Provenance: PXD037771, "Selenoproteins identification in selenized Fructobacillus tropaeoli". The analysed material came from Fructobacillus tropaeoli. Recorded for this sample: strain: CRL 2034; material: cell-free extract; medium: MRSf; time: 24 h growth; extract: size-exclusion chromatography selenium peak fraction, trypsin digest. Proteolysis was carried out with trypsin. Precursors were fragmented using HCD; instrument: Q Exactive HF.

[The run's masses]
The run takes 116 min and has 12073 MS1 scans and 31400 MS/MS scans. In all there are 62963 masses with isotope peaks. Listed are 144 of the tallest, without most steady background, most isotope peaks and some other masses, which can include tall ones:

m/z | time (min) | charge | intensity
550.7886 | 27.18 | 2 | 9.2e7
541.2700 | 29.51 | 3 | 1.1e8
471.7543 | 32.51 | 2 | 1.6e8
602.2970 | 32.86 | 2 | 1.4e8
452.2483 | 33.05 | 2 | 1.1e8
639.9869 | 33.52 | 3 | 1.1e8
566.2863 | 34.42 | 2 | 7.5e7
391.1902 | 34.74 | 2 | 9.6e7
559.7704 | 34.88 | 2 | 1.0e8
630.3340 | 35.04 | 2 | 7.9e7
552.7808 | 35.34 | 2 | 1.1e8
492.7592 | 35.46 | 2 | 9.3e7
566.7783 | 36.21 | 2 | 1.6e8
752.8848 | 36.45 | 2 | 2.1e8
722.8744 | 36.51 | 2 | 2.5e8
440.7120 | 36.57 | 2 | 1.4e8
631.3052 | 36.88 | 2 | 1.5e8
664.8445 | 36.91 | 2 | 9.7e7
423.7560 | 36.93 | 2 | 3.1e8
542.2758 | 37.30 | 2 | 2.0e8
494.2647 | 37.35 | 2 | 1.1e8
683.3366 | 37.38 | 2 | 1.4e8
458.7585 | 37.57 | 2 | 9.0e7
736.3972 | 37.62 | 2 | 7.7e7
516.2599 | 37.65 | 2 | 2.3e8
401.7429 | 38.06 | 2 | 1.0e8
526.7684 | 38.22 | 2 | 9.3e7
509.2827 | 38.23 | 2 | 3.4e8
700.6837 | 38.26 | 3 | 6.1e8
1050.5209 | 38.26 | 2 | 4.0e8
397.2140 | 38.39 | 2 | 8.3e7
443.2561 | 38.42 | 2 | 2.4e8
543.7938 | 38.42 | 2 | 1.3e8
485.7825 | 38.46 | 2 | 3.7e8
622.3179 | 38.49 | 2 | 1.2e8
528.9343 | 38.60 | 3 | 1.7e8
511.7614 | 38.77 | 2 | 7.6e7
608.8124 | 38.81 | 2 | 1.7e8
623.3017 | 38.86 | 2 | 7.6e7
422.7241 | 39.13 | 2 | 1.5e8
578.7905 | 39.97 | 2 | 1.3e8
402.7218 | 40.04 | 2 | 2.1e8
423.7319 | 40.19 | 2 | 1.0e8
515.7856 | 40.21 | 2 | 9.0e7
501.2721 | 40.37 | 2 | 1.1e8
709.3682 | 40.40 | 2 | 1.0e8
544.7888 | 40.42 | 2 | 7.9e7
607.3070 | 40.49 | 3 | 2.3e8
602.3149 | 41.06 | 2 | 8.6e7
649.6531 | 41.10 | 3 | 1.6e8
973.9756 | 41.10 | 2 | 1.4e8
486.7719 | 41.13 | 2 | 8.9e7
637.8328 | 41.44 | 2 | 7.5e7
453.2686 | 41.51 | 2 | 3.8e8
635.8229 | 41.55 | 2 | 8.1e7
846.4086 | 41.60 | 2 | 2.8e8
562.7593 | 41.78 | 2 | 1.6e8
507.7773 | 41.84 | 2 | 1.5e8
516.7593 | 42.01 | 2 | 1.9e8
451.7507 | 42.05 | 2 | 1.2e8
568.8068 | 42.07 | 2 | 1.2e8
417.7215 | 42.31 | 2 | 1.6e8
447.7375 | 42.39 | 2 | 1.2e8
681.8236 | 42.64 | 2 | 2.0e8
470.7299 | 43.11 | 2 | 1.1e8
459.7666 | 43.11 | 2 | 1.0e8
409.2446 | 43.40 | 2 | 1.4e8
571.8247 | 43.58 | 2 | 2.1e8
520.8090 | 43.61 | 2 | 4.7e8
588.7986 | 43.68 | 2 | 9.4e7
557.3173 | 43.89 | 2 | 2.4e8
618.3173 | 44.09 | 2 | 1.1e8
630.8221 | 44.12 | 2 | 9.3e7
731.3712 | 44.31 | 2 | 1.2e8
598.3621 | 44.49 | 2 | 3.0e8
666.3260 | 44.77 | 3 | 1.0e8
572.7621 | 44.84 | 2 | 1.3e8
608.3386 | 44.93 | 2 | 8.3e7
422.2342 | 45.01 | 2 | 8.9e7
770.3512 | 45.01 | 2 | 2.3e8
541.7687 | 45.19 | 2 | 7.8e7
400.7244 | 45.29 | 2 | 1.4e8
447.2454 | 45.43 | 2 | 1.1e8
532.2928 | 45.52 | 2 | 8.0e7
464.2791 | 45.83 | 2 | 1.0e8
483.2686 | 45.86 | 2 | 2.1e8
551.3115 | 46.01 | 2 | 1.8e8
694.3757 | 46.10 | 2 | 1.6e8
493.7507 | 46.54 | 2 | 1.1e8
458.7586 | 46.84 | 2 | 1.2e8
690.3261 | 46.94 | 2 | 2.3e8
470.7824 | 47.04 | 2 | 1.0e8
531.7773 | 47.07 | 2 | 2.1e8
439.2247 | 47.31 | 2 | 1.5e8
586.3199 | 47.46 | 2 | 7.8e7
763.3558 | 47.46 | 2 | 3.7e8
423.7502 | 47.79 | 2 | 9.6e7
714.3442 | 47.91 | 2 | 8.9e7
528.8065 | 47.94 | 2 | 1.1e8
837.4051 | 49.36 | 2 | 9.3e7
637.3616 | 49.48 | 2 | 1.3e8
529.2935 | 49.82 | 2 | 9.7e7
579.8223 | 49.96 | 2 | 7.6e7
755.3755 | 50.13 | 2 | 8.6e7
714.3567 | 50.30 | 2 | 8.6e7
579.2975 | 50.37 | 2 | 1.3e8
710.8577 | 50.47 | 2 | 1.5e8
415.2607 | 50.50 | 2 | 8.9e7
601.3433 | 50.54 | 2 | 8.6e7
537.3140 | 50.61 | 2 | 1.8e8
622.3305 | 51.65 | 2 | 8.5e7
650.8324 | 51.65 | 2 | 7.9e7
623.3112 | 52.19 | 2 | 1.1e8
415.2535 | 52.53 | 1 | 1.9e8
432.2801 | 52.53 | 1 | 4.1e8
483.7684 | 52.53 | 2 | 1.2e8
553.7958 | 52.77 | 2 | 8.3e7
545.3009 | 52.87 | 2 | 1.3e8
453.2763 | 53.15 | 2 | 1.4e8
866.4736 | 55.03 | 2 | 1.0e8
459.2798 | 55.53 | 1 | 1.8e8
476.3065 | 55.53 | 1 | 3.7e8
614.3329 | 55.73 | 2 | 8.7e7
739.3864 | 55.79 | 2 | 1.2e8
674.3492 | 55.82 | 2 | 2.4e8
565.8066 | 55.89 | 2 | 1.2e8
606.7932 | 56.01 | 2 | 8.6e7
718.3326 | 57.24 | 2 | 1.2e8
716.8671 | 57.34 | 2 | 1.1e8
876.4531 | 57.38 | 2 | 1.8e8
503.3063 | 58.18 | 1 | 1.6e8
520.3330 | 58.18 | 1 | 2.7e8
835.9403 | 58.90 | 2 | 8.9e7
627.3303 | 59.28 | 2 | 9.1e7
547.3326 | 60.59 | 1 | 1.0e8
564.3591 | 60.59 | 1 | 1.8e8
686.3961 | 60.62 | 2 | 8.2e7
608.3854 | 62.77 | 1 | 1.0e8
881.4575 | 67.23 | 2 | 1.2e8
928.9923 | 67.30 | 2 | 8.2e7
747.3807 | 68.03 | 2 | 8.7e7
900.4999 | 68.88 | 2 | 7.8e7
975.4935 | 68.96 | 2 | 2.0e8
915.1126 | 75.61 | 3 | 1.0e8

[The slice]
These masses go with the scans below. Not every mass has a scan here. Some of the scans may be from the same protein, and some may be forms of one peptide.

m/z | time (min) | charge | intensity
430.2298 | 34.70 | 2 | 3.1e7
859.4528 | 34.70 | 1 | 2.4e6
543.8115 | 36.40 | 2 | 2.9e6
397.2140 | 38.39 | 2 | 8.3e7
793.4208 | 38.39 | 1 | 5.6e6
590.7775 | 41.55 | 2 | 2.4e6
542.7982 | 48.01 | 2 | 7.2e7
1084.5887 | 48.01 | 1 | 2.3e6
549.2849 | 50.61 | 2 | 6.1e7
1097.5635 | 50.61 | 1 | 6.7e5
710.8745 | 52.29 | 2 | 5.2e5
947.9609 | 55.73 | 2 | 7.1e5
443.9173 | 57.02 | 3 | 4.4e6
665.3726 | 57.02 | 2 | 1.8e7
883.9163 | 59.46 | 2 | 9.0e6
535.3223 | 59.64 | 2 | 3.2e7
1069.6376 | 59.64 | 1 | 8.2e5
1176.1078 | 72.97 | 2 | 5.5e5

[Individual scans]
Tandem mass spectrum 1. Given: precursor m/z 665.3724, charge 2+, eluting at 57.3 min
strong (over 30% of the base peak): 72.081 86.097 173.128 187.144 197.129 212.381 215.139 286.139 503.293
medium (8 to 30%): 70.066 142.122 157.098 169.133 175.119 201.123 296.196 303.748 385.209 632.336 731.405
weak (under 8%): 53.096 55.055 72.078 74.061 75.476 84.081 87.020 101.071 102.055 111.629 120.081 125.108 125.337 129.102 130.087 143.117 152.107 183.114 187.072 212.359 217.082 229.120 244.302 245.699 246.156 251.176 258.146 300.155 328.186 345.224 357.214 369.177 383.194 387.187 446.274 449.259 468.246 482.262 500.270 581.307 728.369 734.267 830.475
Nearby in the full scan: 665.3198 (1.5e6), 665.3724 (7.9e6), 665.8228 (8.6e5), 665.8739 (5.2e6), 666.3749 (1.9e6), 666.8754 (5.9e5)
Fragment assignments: 175.119 (y1); 246.156 (y2); 345.224 (y3); 446.274 (y4); 503.293 (y5); 632.336 (y6); 731.405 (y7); 830.475 (y8); 215.139 (b2); 500.270 (b5); 197.129 (b2-H2O); 296.196 (b3-H2O); 482.262 (b5-H2O); 187.144 (a2); 129.102 (int VG-CO); 157.098 (int VG); 173.128 (int TV-CO); 183.114 (int TV-H2O); 187.072 (int GE); 201.123 (int TV); 229.120 (int EV); 258.146 (int TVG); 286.139 (int VGE); 328.186 (int EVV); 385.209 (int VGEV); 387.187 (int TVGE); 72.081 (Imm-V); 74.061 (Imm-T); 86.097 (Imm-L/I); 102.055 (Imm-E)
Likeliest peptide: LTVGEVVEGTVAR
Probability correct: 99%

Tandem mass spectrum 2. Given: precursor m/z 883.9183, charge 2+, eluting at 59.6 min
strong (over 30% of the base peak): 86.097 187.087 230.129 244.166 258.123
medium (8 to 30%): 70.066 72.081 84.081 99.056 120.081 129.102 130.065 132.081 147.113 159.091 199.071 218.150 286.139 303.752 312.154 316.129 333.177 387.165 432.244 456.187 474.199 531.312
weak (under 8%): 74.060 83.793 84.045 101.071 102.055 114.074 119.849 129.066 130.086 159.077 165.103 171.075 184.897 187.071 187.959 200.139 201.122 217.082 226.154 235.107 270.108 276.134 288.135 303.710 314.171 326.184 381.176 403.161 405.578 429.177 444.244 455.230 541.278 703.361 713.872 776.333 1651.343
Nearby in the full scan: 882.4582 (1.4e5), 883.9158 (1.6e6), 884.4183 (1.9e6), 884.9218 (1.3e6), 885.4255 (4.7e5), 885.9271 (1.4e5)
Fragment assignments: 147.113 (y1); 218.150 (y2); 333.177 (y3); 432.244 (y4); 531.312 (y5); 703.361 (y7); 258.123 (b2); 387.165 (b3); 474.199 (b4); 129.102 (y1-H2O); 130.086 (y1-NH3); 200.139 (y2-H2O); 201.122 (y2-NH3); 456.187 (b4-H2O); 230.129 (a2); 159.077 (int EG-CO); 187.071 (int EG); 199.071 (int ES-H2O); 217.082 (int ES); 235.107 (int SF); 286.139 (int VDA); 288.135 (int WE-CO); 314.171 (int DVV); 316.129 (int WE); 403.161 (int WES); 72.081 (Imm-V); 84.045 (Imm-E-H2O); 84.081 (Imm-K-NH3); 86.097 (Imm-L/I); 102.055 (Imm-E); 120.081 (Imm-F); 159.091 (Imm-W)
Likeliest peptide: AWESLSFNEGDVVDAK
Probability correct: 99%

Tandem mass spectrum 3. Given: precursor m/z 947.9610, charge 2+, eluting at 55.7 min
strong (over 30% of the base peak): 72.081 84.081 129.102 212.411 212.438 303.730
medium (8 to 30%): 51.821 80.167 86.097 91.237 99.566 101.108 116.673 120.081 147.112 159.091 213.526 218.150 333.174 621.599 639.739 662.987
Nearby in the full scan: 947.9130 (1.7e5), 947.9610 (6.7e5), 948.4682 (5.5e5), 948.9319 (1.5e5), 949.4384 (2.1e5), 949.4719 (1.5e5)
Against scan 2, the neutral mass is about 128.09 Da heavier. Shared peaks include that scan's y1, y2 and y3.
Fragment assignments: 147.112 (y1); 218.150 (y2); 333.174 (y3); 129.102 (y1-H2O); 101.108 (a1); 72.081 (Imm-V); 84.081 (Imm-K-NH3); 86.097 (Imm-L/I); 120.081 (Imm-F); 159.091 (Imm-W)
Likeliest peptide: KAWESLSFNEGDVVDAK
Probability correct: 60%
Other contenders: something unlisted, 40%

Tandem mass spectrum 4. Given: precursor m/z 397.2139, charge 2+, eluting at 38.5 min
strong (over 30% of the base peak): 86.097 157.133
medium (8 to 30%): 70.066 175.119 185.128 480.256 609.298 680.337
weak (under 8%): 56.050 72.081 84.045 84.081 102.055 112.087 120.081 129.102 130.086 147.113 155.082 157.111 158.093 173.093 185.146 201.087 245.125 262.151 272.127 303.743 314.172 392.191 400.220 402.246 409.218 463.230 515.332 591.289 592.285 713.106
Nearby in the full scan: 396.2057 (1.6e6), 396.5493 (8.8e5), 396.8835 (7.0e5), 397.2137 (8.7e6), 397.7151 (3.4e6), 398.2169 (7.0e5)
Fragment assignments: 175.119 (y1); 262.151 (y2); 409.218 (y3); 480.256 (y4); 609.298 (y5); 680.337 (y6); 185.128 (b2); 314.172 (b3); 158.093 (y1-NH3); 245.125 (y2-NH3); 392.191 (y3-NH3); 463.230 (y4-NH3); 591.289 (y5-H2O); 157.133 (a2); 173.093 (int AE-CO); 201.087 (int AE); 84.045 (Imm-E-H2O); 86.097 (Imm-L/I); 102.055 (Imm-E); 112.087 (Imm-R-NH3); 120.081 (Imm-F)
Likeliest peptide: LAEAFSR
Probability correct: 99%

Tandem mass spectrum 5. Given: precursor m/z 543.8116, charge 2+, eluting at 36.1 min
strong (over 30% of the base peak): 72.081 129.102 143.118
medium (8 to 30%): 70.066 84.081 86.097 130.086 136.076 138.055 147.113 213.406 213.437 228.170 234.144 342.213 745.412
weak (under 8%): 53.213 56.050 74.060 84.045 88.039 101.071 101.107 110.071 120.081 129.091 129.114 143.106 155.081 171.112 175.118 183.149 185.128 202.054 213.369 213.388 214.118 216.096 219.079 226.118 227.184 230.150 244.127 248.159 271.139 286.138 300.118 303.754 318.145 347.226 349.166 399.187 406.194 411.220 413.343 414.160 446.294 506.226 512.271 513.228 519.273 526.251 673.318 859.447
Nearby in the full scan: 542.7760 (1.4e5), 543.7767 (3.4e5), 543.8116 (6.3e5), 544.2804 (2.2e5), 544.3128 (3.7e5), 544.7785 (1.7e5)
Fragment assignments: 147.113 (y1); 234.144 (y2); 347.226 (y3); 446.294 (y4); 745.412 (y7); 859.447 (y8); 228.170 (b2); 342.213 (b3); 129.102 (y1-H2O); 130.086 (y1-NH3); 300.118 (int PSD); 399.187 (int PSDV); 414.160 (int NPSD); 512.271 (int PSDVL); 70.066 (Imm-P); 72.081 (Imm-V); 84.081 (Imm-K-NH3); 86.097 (Imm-L/I); 88.039 (Imm-D); 101.107 (Imm-K)
Likeliest peptide: VKNPSDVLSK
Probability correct: 99%

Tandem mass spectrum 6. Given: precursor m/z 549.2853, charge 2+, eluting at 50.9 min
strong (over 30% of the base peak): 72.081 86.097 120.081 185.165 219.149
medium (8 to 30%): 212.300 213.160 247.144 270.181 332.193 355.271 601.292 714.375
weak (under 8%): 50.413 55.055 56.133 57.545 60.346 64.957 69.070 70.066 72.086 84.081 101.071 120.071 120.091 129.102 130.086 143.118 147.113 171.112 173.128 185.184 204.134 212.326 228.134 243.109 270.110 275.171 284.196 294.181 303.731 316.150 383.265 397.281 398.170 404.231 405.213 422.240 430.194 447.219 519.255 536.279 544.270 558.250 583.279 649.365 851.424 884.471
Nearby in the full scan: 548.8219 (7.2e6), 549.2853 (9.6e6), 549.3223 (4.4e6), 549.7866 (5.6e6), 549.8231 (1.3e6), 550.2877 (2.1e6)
Fragment assignments: 147.113 (y1); 294.181 (y2); 422.240 (y3); 536.279 (y4); 649.365 (y5); 851.424 (y7); 247.144 (b2); 129.102 (y1-H2O); 130.086 (y1-NH3); 404.231 (y3-H2O); 405.213 (y3-NH3); 519.255 (y4-NH3); 219.149 (a2); 228.134 (int LN); 243.109 (int NQ); 316.150 (int SDL); 430.194 (int SDLN); 72.081 (Imm-V); 84.081 (Imm-K-NH3); 86.097 (Imm-L/I); 101.071 (Imm-Q); 120.081 (Imm-F)
Likeliest peptide: FVSDLNQFK
Probability correct: 99%

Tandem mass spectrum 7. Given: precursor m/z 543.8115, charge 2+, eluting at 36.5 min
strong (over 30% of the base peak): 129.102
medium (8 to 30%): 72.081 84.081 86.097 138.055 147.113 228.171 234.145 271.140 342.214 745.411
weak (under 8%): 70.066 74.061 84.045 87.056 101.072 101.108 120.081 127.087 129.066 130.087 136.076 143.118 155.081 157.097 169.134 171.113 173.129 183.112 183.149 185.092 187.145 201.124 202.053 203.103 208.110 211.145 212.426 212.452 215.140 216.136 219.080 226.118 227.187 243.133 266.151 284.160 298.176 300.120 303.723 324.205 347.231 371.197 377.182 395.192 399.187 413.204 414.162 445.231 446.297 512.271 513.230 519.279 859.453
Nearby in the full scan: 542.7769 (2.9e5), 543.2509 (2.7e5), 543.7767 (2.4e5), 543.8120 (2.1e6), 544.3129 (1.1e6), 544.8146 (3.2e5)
The same precursor as scan 5 and at about the same time. The peaks in common include that scan's b2, b3, y1, y2, y3, y4, y7 and y8.
Fragment assignments: 147.113 (y1); 234.145 (y2); 347.231 (y3); 446.297 (y4); 745.411 (y7); 859.453 (y8); 228.171 (b2); 342.214 (b3); 129.102 (y1-H2O); 130.087 (y1-NH3); 216.136 (y2-H2O); 211.145 (b2-NH3); 324.205 (b3-H2O); 300.120 (int PSD); 399.187 (int PSDV); 414.162 (int NPSD); 512.271 (int PSDVL); 70.066 (Imm-P); 72.081 (Imm-V); 84.081 (Imm-K-NH3); 86.097 (Imm-L/I); 87.056 (Imm-N); 101.108 (Imm-K)
Likeliest peptide: VKNPSDVLSK
Probability correct: 99%

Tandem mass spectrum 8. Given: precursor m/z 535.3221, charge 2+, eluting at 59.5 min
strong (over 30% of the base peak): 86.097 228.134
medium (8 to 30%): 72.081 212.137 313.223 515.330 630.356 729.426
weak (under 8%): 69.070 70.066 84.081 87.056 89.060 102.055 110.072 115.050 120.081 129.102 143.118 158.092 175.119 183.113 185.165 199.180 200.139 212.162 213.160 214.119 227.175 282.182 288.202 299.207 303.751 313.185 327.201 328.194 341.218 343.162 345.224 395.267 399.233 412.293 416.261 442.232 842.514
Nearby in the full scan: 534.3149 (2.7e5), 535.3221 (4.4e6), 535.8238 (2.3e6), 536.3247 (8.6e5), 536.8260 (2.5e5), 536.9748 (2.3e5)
Fragment assignments: 175.119 (y1); 288.202 (y2); 345.224 (y3); 416.261 (y4); 515.330 (y5); 630.356 (y6); 729.426 (y7); 842.514 (y8); 115.050 (b2); 228.134 (b3); 341.218 (b4); 158.092 (y1-NH3); 328.194 (y3-NH3); 399.233 (y4-NH3); 87.056 (a2); 200.139 (a3); 313.223 (a4); 185.165 (int IV-CO); 199.180 (int LI-CO); 213.160 (int IV); 227.175 (int LI); 343.162 (int DVAG); 72.081 (Imm-V); 86.097 (Imm-L/I)
Likeliest peptide: GGLIVDVAGIR
Probability correct: 99%

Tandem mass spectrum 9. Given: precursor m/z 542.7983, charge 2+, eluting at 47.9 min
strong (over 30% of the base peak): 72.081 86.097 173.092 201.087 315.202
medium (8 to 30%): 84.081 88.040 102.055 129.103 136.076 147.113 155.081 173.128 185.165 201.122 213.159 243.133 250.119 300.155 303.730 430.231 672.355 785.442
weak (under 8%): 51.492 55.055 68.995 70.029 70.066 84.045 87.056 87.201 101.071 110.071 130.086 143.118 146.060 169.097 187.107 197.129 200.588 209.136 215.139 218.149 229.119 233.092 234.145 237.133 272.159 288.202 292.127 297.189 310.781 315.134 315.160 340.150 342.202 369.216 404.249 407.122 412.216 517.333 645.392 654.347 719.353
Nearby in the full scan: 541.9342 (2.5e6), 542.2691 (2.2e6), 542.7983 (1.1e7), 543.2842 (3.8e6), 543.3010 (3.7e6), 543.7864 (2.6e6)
Fragment assignments: 147.113 (y1); 218.149 (y2); 315.202 (y3); 430.231 (y4); 272.159 (y5^2+); 672.355 (y6); 785.442 (y7); 201.087 (b2); 300.155 (b3); 129.103 (y1-H2O); 130.086 (y1-NH3); 201.122 (y2-NH3); 412.216 (y4-H2O); 654.347 (y6-H2O); 173.092 (a2); 169.097 (int PA); 185.165 (int VI-CO); 213.159 (int VI); 215.139 (int IE-CO); 229.119 (int EV); 243.133 (int IE); 342.202 (int EVI); 70.066 (Imm-P); 72.081 (Imm-V); 84.045 (Imm-E-H2O); 84.081 (Imm-K-NH3); 86.097 (Imm-L/I); 88.040 (Imm-D); 102.055 (Imm-E)
Likeliest peptide: AEVIEIDPAK
Probability correct: 99%

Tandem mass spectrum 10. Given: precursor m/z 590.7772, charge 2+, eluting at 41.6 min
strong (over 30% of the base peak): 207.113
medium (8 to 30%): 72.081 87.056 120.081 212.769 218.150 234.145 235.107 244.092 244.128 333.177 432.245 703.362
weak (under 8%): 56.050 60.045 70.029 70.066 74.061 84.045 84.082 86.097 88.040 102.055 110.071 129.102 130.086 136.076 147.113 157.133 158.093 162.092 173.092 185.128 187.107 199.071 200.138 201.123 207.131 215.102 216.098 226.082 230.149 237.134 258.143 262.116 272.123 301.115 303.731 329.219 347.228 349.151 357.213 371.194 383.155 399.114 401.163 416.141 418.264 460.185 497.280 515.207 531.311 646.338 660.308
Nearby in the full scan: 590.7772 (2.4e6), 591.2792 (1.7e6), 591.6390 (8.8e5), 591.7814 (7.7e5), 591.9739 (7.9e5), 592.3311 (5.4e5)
Against scan 2, this peptide measures about 586.28 Da lighter. Shared peaks include scan 2's y1, y2, y3, y4, y5 and y7.
Fragment assignments: 147.113 (y1); 218.150 (y2); 333.177 (y3); 432.245 (y4); 531.311 (y5); 646.338 (y6); 703.362 (y7); 235.107 (b2); 349.151 (b3); 129.102 (y1-H2O); 130.086 (y1-NH3); 200.138 (y2-H2O); 201.123 (y2-NH3); 460.185 (b4-H2O); 60.045 (a1); 207.113 (a2); 187.107 (int DV-CO); 215.102 (int DV); 216.098 (int NE-CO); 226.082 (int NE-H2O); 244.092 (int NE); 262.116 (int FN); 272.123 (int GDV); 301.115 (int NEG); 371.194 (int GDVV); 401.163 (int EGDV); 416.141 (int NEGD); 72.081 (Imm-V); 84.045 (Imm-E-H2O); 84.082 (Imm-K-NH3); 87.056 (Imm-N); 88.040 (Imm-D); 102.055 (Imm-E); 120.081 (Imm-F)
Likeliest peptide: SFNEGDVVDAK
Probability correct: 99%

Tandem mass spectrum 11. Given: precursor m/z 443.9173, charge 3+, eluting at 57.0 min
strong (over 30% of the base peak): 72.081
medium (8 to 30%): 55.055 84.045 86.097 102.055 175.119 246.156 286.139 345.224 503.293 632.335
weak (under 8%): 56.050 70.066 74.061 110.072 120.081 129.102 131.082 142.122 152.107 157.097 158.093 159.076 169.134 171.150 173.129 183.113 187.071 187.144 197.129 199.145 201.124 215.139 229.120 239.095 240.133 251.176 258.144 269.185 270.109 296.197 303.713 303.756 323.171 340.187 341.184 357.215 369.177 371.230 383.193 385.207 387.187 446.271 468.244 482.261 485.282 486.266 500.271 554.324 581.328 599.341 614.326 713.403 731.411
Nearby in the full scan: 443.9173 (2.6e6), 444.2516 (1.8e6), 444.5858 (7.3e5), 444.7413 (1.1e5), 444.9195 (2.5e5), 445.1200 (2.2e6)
The same neutral mass as scan 1, at another charge and at about the same time. Recurring here: scan 1's b5, y1, y2, y3, y4, y5, y6 and y7.
Fragment assignments: 175.119 (y1); 246.156 (y2); 345.224 (y3); 446.271 (y4); 503.293 (y5); 632.335 (y6); 731.411 (y7); 215.139 (b2); 371.230 (b4); 500.271 (b5); 599.341 (b6); 158.093 (y1-NH3); 485.282 (y5-H2O); 486.266 (y5-NH3); 614.326 (y6-H2O); 197.129 (b2-H2O); 296.197 (b3-H2O); 482.261 (b5-H2O); 581.328 (b6-H2O); 187.144 (a2); 129.102 (int VG-CO); 131.082 (int GT-CO); 157.097 (int VG); 159.076 (int GT); 171.150 (int VV-CO); 173.129 (int TV-CO); 183.113 (int TV-H2O); 187.071 (int GE); 199.145 (int VV); 201.124 (int TV); 229.120 (int EV); 240.133 (int TVG-H2O); 258.144 (int TVG); 286.139 (int VGE); 385.207 (int VGEV); 387.187 (int TVGE); 72.081 (Imm-V); 74.061 (Imm-T); 84.045 (Imm-E-H2O); 86.097 (Imm-L/I); 102.055 (Imm-E)
Likeliest peptide: LTVGEVVEGTVAR
Probability correct: 99%

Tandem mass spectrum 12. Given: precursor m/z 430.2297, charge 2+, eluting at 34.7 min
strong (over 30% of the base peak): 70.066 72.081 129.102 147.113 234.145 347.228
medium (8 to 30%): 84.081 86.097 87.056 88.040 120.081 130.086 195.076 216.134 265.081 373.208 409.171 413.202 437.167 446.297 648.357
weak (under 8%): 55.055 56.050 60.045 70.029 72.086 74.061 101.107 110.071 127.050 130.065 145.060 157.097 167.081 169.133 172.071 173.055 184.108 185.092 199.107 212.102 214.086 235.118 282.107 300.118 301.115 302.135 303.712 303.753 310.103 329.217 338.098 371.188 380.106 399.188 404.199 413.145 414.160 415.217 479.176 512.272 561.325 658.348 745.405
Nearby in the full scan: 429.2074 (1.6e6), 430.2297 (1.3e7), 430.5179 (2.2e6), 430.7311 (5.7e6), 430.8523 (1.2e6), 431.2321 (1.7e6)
Against scan 7, this peptide measures about 227.16 Da lighter. Shared peaks include scan 7's y1, y2, y3, y4 and y7.
Fragment assignments: 147.113 (y1); 234.145 (y2); 347.228 (y3); 446.297 (y4); 561.325 (y5); 648.357 (y6); 745.405 (y7); 373.208 (y7^2+); 212.102 (b2); 414.160 (b4); 129.102 (y1-H2O); 130.086 (y1-NH3); 216.134 (y2-H2O); 329.217 (y3-H2O); 195.076 (b2-NH3); 282.107 (b3-NH3); 87.056 (a1); 184.108 (a2); 157.097 (int PS-CO); 167.081 (int PS-H2O); 185.092 (int PS); 300.118 (int PSD); 302.135 (int SDV); 399.188 (int PSDV); 415.217 (int SDVL); 512.272 (int PSDVL); 60.045 (Imm-S); 70.066 (Imm-P); 72.081 (Imm-V); 84.081 (Imm-K-NH3); 86.097 (Imm-L/I); 88.040 (Imm-D); 101.107 (Imm-K)
Likeliest peptide: NPSDVLSK
Probability correct: 99%

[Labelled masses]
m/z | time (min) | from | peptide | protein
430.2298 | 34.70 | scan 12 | NPSDVLSK | Ribosomal protein S1 (RpsA) (A0ABN9YIH6)
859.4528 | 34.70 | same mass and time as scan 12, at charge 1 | NPSDVLSK | Ribosomal protein S1 (RpsA) (A0ABN9YIH6)
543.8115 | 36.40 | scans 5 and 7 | VKNPSDVLSK | Ribosomal protein S1 (RpsA) (A0ABN9YIH6)
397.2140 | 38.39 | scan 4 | LAEAFSR | Ribosomal protein S1 (RpsA) (A0ABN9YIH6)
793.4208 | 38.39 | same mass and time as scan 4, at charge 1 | LAEAFSR | Ribosomal protein S1 (RpsA) (A0ABN9YIH6)
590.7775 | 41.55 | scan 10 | SFNEGDVVDAK | Ribosomal protein S1 (RpsA) (A0ABN9YIH6)
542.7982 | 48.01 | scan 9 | AEVIEIDPAK | Ribosomal protein S1 (RpsA) (A0ABN9YIH6)
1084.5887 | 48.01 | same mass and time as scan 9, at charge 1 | AEVIEIDPAK | Ribosomal protein S1 (RpsA) (A0ABN9YIH6)
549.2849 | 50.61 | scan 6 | FVSDLNQFK | Ribosomal protein S1 (RpsA) (A0ABN9YIH6)
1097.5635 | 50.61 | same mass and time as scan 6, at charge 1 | FVSDLNQFK | Ribosomal protein S1 (RpsA) (A0ABN9YIH6)
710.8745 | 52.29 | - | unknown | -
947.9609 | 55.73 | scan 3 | KAWESLSFNEGDVVDAK (uncertain) | Ribosomal protein S1 (RpsA) (A0ABN9YIH6), if the peptide is right
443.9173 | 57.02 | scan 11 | LTVGEVVEGTVAR | Ribosomal protein S1 (RpsA) (A0ABN9YIH6)
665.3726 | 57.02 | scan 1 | LTVGEVVEGTVAR | Ribosomal protein S1 (RpsA) (A0ABN9YIH6)
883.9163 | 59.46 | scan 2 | AWESLSFNEGDVVDAK | Ribosomal protein S1 (RpsA) (A0ABN9YIH6)
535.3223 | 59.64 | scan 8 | GGLIVDVAGIR | Ribosomal protein S1 (RpsA) (A0ABN9YIH6)
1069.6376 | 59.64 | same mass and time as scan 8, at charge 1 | GGLIVDVAGIR | Ribosomal protein S1 (RpsA) (A0ABN9YIH6)
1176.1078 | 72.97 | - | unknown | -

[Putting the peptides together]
- Scans 1, 2, 4, 5, 6, 7, 8, 9, 10, 11 and 12: 9 peptides of Ribosomal protein S1 (RpsA) (R53137_KAKDMLNK_00085, A0ABN9YIH6). These scans cover residues 101-116, 123-133, 145-153, 159-168, 187-206 and 233-242 of its 396 residues. Scan 3 may belong here too.